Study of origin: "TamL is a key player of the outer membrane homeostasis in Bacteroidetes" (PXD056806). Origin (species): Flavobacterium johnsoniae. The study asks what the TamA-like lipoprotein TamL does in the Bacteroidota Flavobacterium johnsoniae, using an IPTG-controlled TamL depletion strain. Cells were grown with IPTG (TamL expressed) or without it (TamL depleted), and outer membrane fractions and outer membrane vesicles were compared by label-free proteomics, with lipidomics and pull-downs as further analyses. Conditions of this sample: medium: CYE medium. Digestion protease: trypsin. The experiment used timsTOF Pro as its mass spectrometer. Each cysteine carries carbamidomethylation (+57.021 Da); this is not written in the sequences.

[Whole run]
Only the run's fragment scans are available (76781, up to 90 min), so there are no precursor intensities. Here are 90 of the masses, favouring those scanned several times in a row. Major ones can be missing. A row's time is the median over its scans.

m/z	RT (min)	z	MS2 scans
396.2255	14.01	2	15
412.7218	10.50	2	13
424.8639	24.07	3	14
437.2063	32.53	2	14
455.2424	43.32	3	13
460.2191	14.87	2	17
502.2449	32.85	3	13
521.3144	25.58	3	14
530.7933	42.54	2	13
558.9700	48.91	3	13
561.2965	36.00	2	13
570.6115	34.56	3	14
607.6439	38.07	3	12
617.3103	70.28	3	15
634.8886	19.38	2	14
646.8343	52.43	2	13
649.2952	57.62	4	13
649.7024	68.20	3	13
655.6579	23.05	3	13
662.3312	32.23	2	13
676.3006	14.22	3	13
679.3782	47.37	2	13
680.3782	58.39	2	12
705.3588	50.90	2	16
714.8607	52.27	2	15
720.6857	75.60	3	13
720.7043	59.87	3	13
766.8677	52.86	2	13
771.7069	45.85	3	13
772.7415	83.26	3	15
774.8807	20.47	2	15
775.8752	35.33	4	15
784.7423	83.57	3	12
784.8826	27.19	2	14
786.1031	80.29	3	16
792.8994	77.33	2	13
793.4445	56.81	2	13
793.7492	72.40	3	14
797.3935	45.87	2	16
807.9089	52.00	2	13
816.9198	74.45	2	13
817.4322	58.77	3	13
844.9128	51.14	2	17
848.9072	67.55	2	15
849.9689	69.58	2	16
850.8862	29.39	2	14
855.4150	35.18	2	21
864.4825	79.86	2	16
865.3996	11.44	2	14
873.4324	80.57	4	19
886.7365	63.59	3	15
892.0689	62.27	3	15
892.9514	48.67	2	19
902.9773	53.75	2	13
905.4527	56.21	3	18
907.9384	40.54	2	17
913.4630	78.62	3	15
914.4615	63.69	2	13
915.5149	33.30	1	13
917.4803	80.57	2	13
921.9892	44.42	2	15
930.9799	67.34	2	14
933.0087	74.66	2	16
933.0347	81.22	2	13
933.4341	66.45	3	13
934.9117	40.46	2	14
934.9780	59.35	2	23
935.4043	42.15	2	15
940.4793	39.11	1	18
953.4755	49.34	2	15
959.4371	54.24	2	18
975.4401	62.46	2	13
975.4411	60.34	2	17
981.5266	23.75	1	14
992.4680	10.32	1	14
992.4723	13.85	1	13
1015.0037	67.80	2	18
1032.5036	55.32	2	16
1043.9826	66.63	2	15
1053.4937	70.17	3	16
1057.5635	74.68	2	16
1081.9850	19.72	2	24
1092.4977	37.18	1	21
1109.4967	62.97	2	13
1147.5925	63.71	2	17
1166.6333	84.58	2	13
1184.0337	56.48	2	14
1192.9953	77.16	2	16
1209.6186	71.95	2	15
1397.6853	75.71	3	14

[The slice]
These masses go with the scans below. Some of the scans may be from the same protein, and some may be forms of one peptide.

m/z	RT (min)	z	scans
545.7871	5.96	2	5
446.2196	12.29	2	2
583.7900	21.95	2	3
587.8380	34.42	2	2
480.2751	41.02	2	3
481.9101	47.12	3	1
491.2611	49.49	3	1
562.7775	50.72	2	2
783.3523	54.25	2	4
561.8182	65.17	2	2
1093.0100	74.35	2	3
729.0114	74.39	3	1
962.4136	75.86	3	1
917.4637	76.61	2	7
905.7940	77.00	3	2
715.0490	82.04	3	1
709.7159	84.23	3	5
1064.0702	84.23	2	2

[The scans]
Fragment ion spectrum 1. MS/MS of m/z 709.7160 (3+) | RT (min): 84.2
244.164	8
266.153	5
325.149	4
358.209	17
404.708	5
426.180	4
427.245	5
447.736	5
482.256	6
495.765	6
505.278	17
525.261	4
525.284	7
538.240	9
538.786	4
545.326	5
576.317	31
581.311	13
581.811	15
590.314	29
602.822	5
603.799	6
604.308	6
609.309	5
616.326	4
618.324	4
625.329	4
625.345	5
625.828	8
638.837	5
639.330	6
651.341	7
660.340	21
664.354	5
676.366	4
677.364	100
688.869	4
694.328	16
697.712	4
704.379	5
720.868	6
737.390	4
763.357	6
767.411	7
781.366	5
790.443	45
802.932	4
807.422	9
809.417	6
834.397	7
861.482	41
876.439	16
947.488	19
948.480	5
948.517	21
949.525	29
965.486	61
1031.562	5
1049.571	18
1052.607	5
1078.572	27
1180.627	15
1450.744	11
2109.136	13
Peaks accounted for: {"y(2)": 244.164, "y(3)": 358.209, "b(9)++": 447.736, "y(4)": 505.278, "y(10)++": 525.284, "b(5)": 538.240, "y(5)": 576.317, "b(12)-H2O++": 581.311, "b(12)-H2O++ iso1": 581.811, "b(12)++": 590.314, "y(6)-NH3": 660.340, "y(6)": 677.364, "b(7)": 694.328, "b(16)-H2O++": 767.411, "y(7)": 790.443, "b(17)-H2O++": 802.932, "b(8)": 807.422, "y(8)": 861.482, "b(9)-H2O": 876.439, "b(10)-H2O": 947.488, "y(9)": 948.517, "b(10)": 965.486, "y(10)-H2O": 1031.562, "y(10)": 1049.571, "b(11)": 1078.572}
Interpretation: TAHPMGVLSALTSALTAFNPK (prob. 99%)

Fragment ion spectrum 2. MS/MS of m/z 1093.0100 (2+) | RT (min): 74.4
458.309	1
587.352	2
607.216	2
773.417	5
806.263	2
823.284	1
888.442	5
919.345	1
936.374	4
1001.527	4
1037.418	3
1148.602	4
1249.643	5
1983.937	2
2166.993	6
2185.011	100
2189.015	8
Peaks accounted for: {"y(4)": 458.309, "y(5)": 587.352, "b(6)": 607.216, "y(7)": 773.417, "b(8)-NH3": 806.263, "b(8)": 823.284, "y(8)": 888.442, "b(9)-NH3": 919.345, "b(9)": 936.374, "y(9)": 1001.527, "b(10)": 1037.418, "y(10)": 1148.602, "y(11)": 1249.643, "y(18)": 1983.937, "precursor": 2185.011}
Interpretation: NSGSCTSEITFLDGEEGILR (prob. 99%)

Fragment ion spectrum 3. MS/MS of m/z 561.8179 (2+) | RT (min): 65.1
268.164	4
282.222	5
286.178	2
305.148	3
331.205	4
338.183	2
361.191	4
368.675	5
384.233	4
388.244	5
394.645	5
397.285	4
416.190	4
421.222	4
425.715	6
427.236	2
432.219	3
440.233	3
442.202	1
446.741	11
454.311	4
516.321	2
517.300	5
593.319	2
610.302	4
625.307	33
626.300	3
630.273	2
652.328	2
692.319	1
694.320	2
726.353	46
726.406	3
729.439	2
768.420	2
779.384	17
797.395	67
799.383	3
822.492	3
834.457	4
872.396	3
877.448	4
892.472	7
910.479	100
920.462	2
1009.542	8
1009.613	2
Peaks accounted for: {"internal IAT-H2O": 268.164, "internal IAT": 286.178, "y(2)": 338.183, "b(4)": 397.285, "y(3)-H2O": 421.222, "y(7)-H2O++": 446.741, "y(4)": 625.307, "y(5)": 726.353, "y(6)-H2O": 779.384, "y(6)": 797.395, "y(7)-H2O": 892.472, "y(7)": 910.479, "y(8)": 1009.542}
Interpretation: LVIATWTYR (prob. 99%)

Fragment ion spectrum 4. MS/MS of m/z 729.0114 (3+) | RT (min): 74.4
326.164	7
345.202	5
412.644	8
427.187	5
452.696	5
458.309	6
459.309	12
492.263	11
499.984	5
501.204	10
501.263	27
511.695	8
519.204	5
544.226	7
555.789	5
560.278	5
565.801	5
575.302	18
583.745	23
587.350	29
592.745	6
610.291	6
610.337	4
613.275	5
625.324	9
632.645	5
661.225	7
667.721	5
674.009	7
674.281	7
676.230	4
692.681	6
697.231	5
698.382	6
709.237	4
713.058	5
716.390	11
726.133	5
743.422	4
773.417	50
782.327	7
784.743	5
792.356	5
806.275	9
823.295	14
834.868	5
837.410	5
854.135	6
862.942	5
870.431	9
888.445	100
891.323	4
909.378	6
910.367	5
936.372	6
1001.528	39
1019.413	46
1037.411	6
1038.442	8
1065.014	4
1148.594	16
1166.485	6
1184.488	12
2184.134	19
Same neutral mass as scan 2, at another charge and at about the same time. Recurring here: that scan's b(9), b(10), y(4), y(5), y(7), y(8), y(9) and y(10).
Peaks accounted for: {"y(4)": 458.309, "y(9)-H2O++": 492.263, "y(9)++": 501.263, "y(10)-H2O++": 565.801, "y(5)": 587.350, "y(11)++": 625.324, "b(7)-H2O": 676.230, "y(6)-H2O": 698.382, "y(6)": 716.390, "y(7)": 773.417, "b(8)-NH3": 806.275, "b(8)": 823.295, "y(8)-H2O": 870.431, "y(8)": 888.445, "b(9)": 936.372, "y(9)": 1001.528, "b(10)-H2O": 1019.413, "b(10)": 1037.411, "y(10)": 1148.594, "b(11)-H2O": 1166.485, "b(11)": 1184.488}
Interpretation: NSGSCTSEITFLDGEEGILR (prob. 90%)

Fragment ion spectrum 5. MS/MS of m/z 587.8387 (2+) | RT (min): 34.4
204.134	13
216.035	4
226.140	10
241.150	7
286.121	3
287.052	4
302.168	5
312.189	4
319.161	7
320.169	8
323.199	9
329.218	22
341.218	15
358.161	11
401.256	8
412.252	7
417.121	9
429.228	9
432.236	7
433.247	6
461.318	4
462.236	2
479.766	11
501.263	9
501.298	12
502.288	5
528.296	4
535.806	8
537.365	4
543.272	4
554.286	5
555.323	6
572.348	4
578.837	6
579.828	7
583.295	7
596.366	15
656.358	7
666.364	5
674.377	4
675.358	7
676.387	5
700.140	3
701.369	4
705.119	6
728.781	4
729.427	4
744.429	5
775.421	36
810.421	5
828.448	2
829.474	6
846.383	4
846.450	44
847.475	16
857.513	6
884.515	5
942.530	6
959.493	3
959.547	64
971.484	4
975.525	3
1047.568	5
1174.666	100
Peaks accounted for: {"y(2)": 204.134, "b(3)-NH3": 312.189, "y(3)": 319.161, "b(3)": 329.218, "internal EID": 358.161, "b(5)": 501.298, "y(10)-NH3++": 535.806, "y(5)-H2O": 543.272, "precursor-H2O++": 578.837, "b(6)-H2O": 596.366, "y(6)-H2O": 656.358, "y(6)": 674.377, "y(7)": 775.421, "y(8)-H2O": 828.448, "y(8)": 846.450, "y(9)-NH3": 942.530, "y(9)": 959.547, "precursor": 1174.666}
Interpretation: SKIATLEIDGK (prob. 99%)

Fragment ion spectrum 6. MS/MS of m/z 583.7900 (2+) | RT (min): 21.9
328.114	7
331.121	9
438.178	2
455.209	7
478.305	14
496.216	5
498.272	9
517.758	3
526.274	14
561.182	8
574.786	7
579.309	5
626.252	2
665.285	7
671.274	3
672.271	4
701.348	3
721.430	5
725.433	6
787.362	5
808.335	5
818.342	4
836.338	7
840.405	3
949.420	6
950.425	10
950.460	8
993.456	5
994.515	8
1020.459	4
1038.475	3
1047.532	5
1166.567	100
Peaks accounted for: {"y(4)": 478.305, "y(10)-NH3++": 517.758, "y(10)++": 526.274, "b(6)": 561.182, "precursor-H2O++": 574.786, "b(7)-H2O": 671.274, "y(6)": 721.430, "b(8)-H2O": 818.342, "b(8)": 836.338, "b(9)": 949.420, "y(9)": 994.515, "b(10)": 1020.459, "precursor": 1166.567}
Interpretation: DGGDTDKFLAK (prob. 99%)

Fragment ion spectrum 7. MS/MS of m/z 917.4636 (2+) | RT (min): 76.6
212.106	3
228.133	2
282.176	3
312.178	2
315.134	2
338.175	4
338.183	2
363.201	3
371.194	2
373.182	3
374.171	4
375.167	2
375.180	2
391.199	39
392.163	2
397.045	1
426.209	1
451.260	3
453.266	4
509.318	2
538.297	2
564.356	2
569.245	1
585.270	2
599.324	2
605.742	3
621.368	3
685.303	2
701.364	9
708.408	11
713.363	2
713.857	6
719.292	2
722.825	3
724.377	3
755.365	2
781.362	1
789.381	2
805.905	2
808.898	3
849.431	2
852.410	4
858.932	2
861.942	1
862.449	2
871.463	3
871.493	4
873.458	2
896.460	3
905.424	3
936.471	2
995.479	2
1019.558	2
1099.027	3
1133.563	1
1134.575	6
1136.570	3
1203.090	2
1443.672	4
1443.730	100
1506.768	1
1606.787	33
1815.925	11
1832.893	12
Peaks accounted for: {"b(2)": 228.133, "y(2)": 338.183, "a(3)": 363.201, "b(3)-H2O": 373.182, "b(3)-NH3": 374.171, "internal YPN": 375.167, "b(3)": 391.199, "y(3)": 451.260, "y(4)": 564.356, "b(5)-NH3": 585.270, "y(5)": 621.368, "b(6)": 701.364, "y(6)": 708.408, "y(12)-H2O++": 713.363, "y(12)-NH3++": 713.857, "y(7)": 871.463, "y(9)": 1133.563, "y(12)": 1443.730, "y(13)": 1606.787}
Interpretation: NLYPNVDFYSGIIYR (prob. 99%)

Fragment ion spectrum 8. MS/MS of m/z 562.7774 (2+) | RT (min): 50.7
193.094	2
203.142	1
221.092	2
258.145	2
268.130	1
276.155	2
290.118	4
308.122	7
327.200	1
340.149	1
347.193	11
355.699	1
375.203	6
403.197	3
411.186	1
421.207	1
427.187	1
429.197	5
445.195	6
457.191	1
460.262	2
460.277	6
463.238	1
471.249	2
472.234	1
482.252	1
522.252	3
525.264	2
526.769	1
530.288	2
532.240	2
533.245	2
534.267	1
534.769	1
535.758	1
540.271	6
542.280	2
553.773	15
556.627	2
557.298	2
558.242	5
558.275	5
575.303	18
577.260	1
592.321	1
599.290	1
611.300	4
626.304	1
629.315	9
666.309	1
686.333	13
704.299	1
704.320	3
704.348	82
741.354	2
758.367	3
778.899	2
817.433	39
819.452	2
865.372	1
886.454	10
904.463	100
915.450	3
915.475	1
Peaks accounted for: {"a(2)": 193.094, "b(2)": 221.092, "y(2)-H2O": 258.145, "y(2)": 276.155, "b(3)-H2O": 290.118, "b(3)": 308.122, "y(3)": 347.193, "b(4)-H2O": 403.197, "b(4)": 421.207, "internal EDLA": 429.197, "internal SIED": 445.195, "y(4)": 460.277, "internal IEDL": 471.249, "y(9)-H2O++": 525.264, "b(5)-H2O": 532.240, "y(9)++": 534.267, "y(9)++ iso1": 534.769, "precursor-H2O++": 553.773, "y(5)-H2O": 557.298, "y(5)-NH3": 558.275, "y(5)": 575.303, "y(6)-H2O": 686.333, "y(6)": 704.348, "y(7)": 817.433, "y(8)-H2O": 886.454, "y(8)": 904.463}
Interpretation: GYSIEDLAEK (prob. 99%)

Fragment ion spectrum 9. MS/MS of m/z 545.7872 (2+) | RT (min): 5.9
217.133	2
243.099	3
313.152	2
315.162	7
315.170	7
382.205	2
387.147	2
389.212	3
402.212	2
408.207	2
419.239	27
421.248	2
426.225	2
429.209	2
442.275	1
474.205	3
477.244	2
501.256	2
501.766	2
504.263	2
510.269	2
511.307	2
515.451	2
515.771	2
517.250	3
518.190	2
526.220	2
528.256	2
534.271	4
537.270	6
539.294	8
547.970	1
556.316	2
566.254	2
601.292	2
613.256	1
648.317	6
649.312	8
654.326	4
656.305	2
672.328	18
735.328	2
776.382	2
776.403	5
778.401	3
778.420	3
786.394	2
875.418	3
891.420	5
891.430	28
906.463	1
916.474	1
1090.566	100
Peaks accounted for: {"b(3)": 315.170, "y(3)-NH3": 402.212, "y(3)": 419.239, "y(8)-H2O++": 501.256, "y(8)++": 510.269, "y(4)-NH3": 517.250, "y(4)": 534.271, "precursor-NH3++": 537.270, "b(5)-H2O": 539.294, "y(5)": 648.317, "b(6)-H2O": 654.326, "b(6)": 672.328, "y(6)": 776.403, "y(7)": 891.430, "precursor": 1090.566}
Interpretation: AKDKNDPFR (prob. 99%)

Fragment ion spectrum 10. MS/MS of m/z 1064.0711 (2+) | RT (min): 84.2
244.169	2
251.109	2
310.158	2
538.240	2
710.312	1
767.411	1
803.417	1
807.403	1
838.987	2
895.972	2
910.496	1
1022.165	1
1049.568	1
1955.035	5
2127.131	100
The same neutral mass as scan 1, in a different charge state and at about the same time. Recurring here: that scan's b(5), y(2) and y(10).
Peaks accounted for: {"y(2)": 244.169, "b(5)": 538.240, "b(16)-H2O++": 767.411, "b(8)": 807.403, "y(10)": 1049.568, "y(19)": 1955.035, "precursor": 2127.131}
Interpretation: TAHPMGVLSALTSALTAFNPK (prob. 90%)

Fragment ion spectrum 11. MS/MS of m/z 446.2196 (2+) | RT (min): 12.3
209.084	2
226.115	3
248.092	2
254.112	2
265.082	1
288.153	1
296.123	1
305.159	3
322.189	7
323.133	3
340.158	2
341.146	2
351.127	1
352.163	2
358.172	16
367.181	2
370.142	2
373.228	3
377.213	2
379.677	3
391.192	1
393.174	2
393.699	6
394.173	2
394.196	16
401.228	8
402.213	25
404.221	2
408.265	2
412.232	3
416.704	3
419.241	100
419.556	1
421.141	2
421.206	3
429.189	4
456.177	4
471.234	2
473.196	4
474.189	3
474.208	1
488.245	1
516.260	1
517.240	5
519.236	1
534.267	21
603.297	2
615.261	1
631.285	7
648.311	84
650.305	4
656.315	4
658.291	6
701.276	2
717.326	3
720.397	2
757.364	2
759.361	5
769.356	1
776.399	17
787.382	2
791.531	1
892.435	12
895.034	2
Compared with scan 9, the neutral mass is about 199.14 Da lighter. Recurring here: scan 9's y(3), y(4), y(5) and y(6). Moved by the same mass: scan 9's b(6) to 473.196 (b(4) here).
Peaks accounted for: {"b(2)-H2O": 226.115, "y(2)-NH3": 305.159, "y(2)": 322.189, "b(3)-H2O": 340.158, "b(3)-NH3": 341.146, "b(3)": 358.172, "y(3)-H2O": 401.228, "y(3)-NH3": 402.213, "y(3)": 419.241, "b(4)-NH3": 456.177, "b(4)": 473.196, "y(4)-H2O": 516.260, "y(4)-NH3": 517.240, "y(4)": 534.267, "y(5)-NH3": 631.285, "y(5)": 648.311, "b(6)": 717.326, "y(6)": 776.399}
Interpretation: DKNDPFR (prob. 99%)

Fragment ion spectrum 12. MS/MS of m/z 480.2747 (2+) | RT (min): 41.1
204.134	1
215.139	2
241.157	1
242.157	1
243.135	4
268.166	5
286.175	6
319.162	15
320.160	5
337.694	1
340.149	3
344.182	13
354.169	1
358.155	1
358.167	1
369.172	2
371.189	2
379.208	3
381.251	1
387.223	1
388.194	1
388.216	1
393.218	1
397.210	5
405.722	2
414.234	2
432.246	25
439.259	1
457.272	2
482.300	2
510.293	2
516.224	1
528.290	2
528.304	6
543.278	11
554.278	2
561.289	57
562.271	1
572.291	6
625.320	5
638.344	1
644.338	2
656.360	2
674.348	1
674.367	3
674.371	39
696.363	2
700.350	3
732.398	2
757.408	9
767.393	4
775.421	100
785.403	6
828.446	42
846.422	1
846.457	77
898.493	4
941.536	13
Relative to scan 5, this peptide measures about 215.13 Da lighter. Shared peaks include scan 5's y(2), y(3), y(6), y(7) and y(8). Shifted by that mass: that scan's b(5) to 286.175 (b(3) here).
Peaks accounted for: {"y(2)": 204.134, "internal TL": 215.139, "internal LE": 243.135, "b(3)-H2O": 268.166, "b(3)": 286.175, "y(3)": 319.162, "internal TLE": 344.182, "y(7)-H2O++": 379.208, "b(4)-H2O": 381.251, "y(7)++": 388.216, "y(4)-H2O": 414.234, "y(4)": 432.246, "b(5)-H2O": 510.293, "b(5)": 528.304, "y(5)-H2O": 543.278, "y(5)": 561.289, "y(6)-H2O": 656.360, "y(6)": 674.371, "y(7)-H2O": 757.408, "y(7)": 775.421, "y(8)-H2O": 828.446, "y(8)": 846.457}
Interpretation: IATLEIDGK (prob. 99%)

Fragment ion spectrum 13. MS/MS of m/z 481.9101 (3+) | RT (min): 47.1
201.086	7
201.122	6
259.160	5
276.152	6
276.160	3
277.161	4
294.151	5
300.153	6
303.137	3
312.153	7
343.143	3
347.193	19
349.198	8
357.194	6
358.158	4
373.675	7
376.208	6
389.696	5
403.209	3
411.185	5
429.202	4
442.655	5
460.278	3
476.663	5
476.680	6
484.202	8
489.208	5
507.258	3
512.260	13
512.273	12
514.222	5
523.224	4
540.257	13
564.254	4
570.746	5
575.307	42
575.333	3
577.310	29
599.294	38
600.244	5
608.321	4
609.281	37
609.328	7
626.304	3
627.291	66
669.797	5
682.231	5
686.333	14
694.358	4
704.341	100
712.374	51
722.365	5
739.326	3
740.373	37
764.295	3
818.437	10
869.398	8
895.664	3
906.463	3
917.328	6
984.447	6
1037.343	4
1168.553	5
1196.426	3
Compared with scan 8, this peptide measures about 319.17 Da heavier. The peaks in common include scan 8's y(2), y(3), y(4), y(5) and y(6). Moved by the same mass: that scan's b(2) to 540.257 (b(4) here), b(3) to 627.291 (b(5) here), b(4) to 740.373 (b(6) here).
Peaks accounted for: {"internal AE": 201.086, "internal SI": 201.122, "y(2)": 276.152, "internal DLA": 300.153, "y(3)": 347.193, "a(3)": 349.198, "internal IED": 358.158, "y(4)": 460.278, "b(8)-NH3++": 484.202, "a(4)": 512.260, "b(4)-NH3": 523.224, "b(4)": 540.257, "y(5)": 575.307, "a(5)": 599.294, "b(5)-H2O": 609.281, "b(5)": 627.291, "y(6)-H2O": 686.333, "y(6)": 704.341, "a(6)": 712.374, "b(6)-H2O": 722.365, "b(6)": 740.373, "b(7)": 869.398, "b(8)": 984.447, "b(10)": 1168.553}
Interpretation: YRGYSIEDLAEK (prob. 99%)

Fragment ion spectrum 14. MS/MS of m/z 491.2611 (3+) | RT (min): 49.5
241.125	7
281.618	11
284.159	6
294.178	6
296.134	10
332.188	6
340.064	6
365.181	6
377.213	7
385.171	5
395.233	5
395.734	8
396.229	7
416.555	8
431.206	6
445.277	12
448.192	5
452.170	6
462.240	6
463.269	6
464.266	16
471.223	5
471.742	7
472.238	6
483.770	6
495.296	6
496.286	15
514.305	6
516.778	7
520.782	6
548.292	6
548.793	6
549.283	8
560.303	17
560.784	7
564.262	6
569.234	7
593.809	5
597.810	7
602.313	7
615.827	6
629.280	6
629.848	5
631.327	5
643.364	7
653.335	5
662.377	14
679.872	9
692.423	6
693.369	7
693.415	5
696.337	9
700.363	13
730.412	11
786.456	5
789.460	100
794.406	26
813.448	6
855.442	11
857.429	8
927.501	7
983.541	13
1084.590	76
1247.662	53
Peaks accounted for: {"y(2)": 294.178, "internal TGH": 296.134, "y(6)++": 395.233, "y(10)+++": 416.555, "b(4)-H2O": 471.223, "internal PLRE": 496.286, "y(6)": 789.460, "y(8)": 983.541, "y(9)": 1084.590, "y(10)": 1247.662}
Interpretation: (-17.03)-QIYTGHPLREFK (prob. 90%)

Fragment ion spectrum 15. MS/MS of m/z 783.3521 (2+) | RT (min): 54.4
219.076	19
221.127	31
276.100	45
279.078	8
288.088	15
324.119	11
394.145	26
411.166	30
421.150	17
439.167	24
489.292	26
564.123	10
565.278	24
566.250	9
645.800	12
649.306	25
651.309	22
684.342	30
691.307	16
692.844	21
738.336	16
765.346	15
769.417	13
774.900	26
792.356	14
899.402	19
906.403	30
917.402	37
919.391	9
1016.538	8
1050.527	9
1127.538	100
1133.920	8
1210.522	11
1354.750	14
Peaks accounted for: {"b(2)": 219.076, "b(3)": 276.100, "b(4)-H2O": 421.150, "b(4)": 439.167, "y(10)++": 645.800, "b(6)": 649.306, "y(7)-H2O": 899.402, "y(7)": 917.402, "y(9)": 1127.538}
Interpretation: SMGYPLNYYDNTK (prob. 90%)

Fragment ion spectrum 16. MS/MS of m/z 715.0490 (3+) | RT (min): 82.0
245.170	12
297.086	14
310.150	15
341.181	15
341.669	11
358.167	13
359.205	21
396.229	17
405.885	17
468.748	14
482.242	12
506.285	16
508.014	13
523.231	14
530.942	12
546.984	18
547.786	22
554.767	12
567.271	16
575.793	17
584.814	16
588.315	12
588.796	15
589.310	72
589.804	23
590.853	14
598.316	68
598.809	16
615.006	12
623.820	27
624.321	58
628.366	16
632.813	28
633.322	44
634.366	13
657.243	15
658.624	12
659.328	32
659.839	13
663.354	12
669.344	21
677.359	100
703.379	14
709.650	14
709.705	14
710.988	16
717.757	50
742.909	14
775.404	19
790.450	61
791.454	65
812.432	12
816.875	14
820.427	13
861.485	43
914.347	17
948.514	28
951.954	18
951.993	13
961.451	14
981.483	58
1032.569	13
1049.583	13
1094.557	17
Compared with scan 1, the neutral mass is about 16.00 Da heavier. Recurring here: scan 1's y(6), y(7), y(8), y(9) and y(10). Moved by the same mass, divided by the ion's charge: scan 1's b(10) to 981.483, b(11) to 1094.557, b(12)++ to 598.316.
Peaks accounted for: {"b(3)": 310.150, "y(3)-NH3": 341.181, "b(10)-H2O++": 482.242, "b(11)++": 547.786, "b(12)-H2O++": 589.310, "b(12)++": 598.316, "b(13)-H2O++": 632.813, "y(6)": 677.359, "b(16)-H2O++": 775.404, "y(7)": 790.450, "y(8)": 861.485, "y(9)": 948.514, "b(10)": 981.483, "y(10)": 1049.583, "b(11)": 1094.557}
Interpretation: TAHPM(+15.99)GVLSALTSALTAFNPK (prob. 90%)

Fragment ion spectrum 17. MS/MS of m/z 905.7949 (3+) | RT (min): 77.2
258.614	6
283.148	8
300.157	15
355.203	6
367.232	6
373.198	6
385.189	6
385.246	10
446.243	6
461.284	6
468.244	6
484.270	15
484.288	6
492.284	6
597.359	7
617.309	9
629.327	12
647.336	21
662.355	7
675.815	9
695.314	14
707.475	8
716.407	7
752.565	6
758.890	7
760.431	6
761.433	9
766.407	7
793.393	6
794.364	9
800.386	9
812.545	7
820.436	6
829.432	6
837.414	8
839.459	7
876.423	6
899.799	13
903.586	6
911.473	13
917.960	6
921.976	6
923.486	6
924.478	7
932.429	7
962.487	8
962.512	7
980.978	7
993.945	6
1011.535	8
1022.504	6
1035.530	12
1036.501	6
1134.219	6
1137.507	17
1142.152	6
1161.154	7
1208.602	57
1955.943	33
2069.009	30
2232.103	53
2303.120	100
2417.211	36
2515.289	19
Peaks accounted for: {"b(3)": 300.157, "b(5)": 484.270, "b(6)-H2O": 629.327, "b(6)": 647.336, "b(13)-H2O++": 716.407, "b(7)": 760.431, "b(8)-H2O": 839.459, "y(8)-H2O": 876.423, "precursor-H2O+++": 899.799, "b(17)++": 911.473, "b(19)++": 1011.535, "y(11)": 1137.507, "y(22)++": 1208.602, "y(18)": 1955.943, "y(19)": 2069.009, "y(20)": 2232.103, "y(21)": 2303.120, "y(23)": 2515.289}
Interpretation: EAVIAYLPQHLLTEDGATVMEEASK (prob. 90%)

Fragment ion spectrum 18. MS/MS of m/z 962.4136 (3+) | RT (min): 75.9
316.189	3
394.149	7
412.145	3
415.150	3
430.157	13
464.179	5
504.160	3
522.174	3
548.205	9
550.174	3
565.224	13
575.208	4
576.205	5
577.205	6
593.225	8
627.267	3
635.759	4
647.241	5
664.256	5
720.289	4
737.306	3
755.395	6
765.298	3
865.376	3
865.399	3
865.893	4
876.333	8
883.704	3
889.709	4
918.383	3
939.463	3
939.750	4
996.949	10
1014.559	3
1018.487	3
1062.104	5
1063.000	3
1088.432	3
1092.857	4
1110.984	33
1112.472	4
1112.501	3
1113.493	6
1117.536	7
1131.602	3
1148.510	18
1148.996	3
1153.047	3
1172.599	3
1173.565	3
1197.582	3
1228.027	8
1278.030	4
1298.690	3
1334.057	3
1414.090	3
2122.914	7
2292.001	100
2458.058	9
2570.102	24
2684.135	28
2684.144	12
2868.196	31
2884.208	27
Peaks accounted for: {"b(4)-H2O": 412.145, "b(4)": 430.157, "internal NDYA": 464.179, "a(5)": 565.224, "b(5)-H2O": 575.208, "b(5)-NH3": 576.205, "b(5)-NH3 iso1": 577.205, "b(5)": 593.225, "b(6)-NH3": 647.241, "b(6)": 664.256, "a(7)": 737.306, "b(7)": 765.298, "b(8)-H2O": 876.333, "y(8)": 1018.487, "y(17)++": 1110.984, "y(9)": 1117.536, "y(19)++": 1228.027, "y(21)-NH3++": 1334.057, "y(18)": 2292.001, "y(20)": 2570.102, "y(21)": 2684.135, "precursor": 2884.208}
Interpretation: AENDYATEDFMMWYVAEQREEEK selected as M+1 (prob. 90%)

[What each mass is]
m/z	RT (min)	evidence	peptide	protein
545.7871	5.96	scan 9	AKDKNDPFR	Citrate synthase (A0A1M5L6G4)
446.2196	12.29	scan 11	DKNDPFR	Citrate synthase (A0A1M5L6G4)
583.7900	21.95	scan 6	DGGDTDKFLAK	Citrate synthase (A0A1M5L6G4)
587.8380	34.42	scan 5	SKIATLEIDGK	Citrate synthase (A0A1M5L6G4)
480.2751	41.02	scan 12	IATLEIDGK	Citrate synthase (A0A1M5L6G4)
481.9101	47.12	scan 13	YRGYSIEDLAEK	Citrate synthase (A0A1M5L6G4)
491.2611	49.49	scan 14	(-17.03)-QIYTGHPLREFK	Citrate synthase (A0A1M5L6G4)
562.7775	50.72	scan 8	GYSIEDLAEK	Citrate synthase (A0A1M5L6G4)
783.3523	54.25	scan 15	SMGYPLNYYDNTK	Citrate synthase (A0A1M5L6G4)
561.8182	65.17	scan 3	LVIATWTYR	Citrate synthase (A0A1M5L6G4)
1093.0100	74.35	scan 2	NSGSCTSEITFLDGEEGILR	Citrate synthase (A0A1M5L6G4)
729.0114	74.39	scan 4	NSGSCTSEITFLDGEEGILR	Citrate synthase (A0A1M5L6G4)
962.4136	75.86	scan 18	AENDYATEDFMMWYVAEQREEEK selected as M+1	Ferritin (A5FM49)
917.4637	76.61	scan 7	NLYPNVDFYSGIIYR	Citrate synthase (A0A1M5L6G4)
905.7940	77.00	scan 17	EAVIAYLPQHLLTEDGATVMEEASK	Probable ATP-binding protein YbiT (A0A1M7DXQ5)
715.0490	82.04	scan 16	TAHPM(+15.99)GVLSALTSALTAFNPK	Citrate synthase (A0A1M5L6G4)
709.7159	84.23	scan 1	TAHPMGVLSALTSALTAFNPK	Citrate synthase (A0A1M5L6G4)
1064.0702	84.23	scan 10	TAHPMGVLSALTSALTAFNPK	Citrate synthase (A0A1M5L6G4)

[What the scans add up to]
- Scans 1, 2, 3, 4, 5, 6, 7, 8, 9, 10, 11, 12, 13, 14, 15 and 16: 13 peptides of Citrate synthase (SAMN05444388_103357, A0A1M5L6G4). These scans cover residues 2-12, 48-79, 127-147, 169-177, 179-191, 281-300, 357-371 and 411-422 of its 425 residues.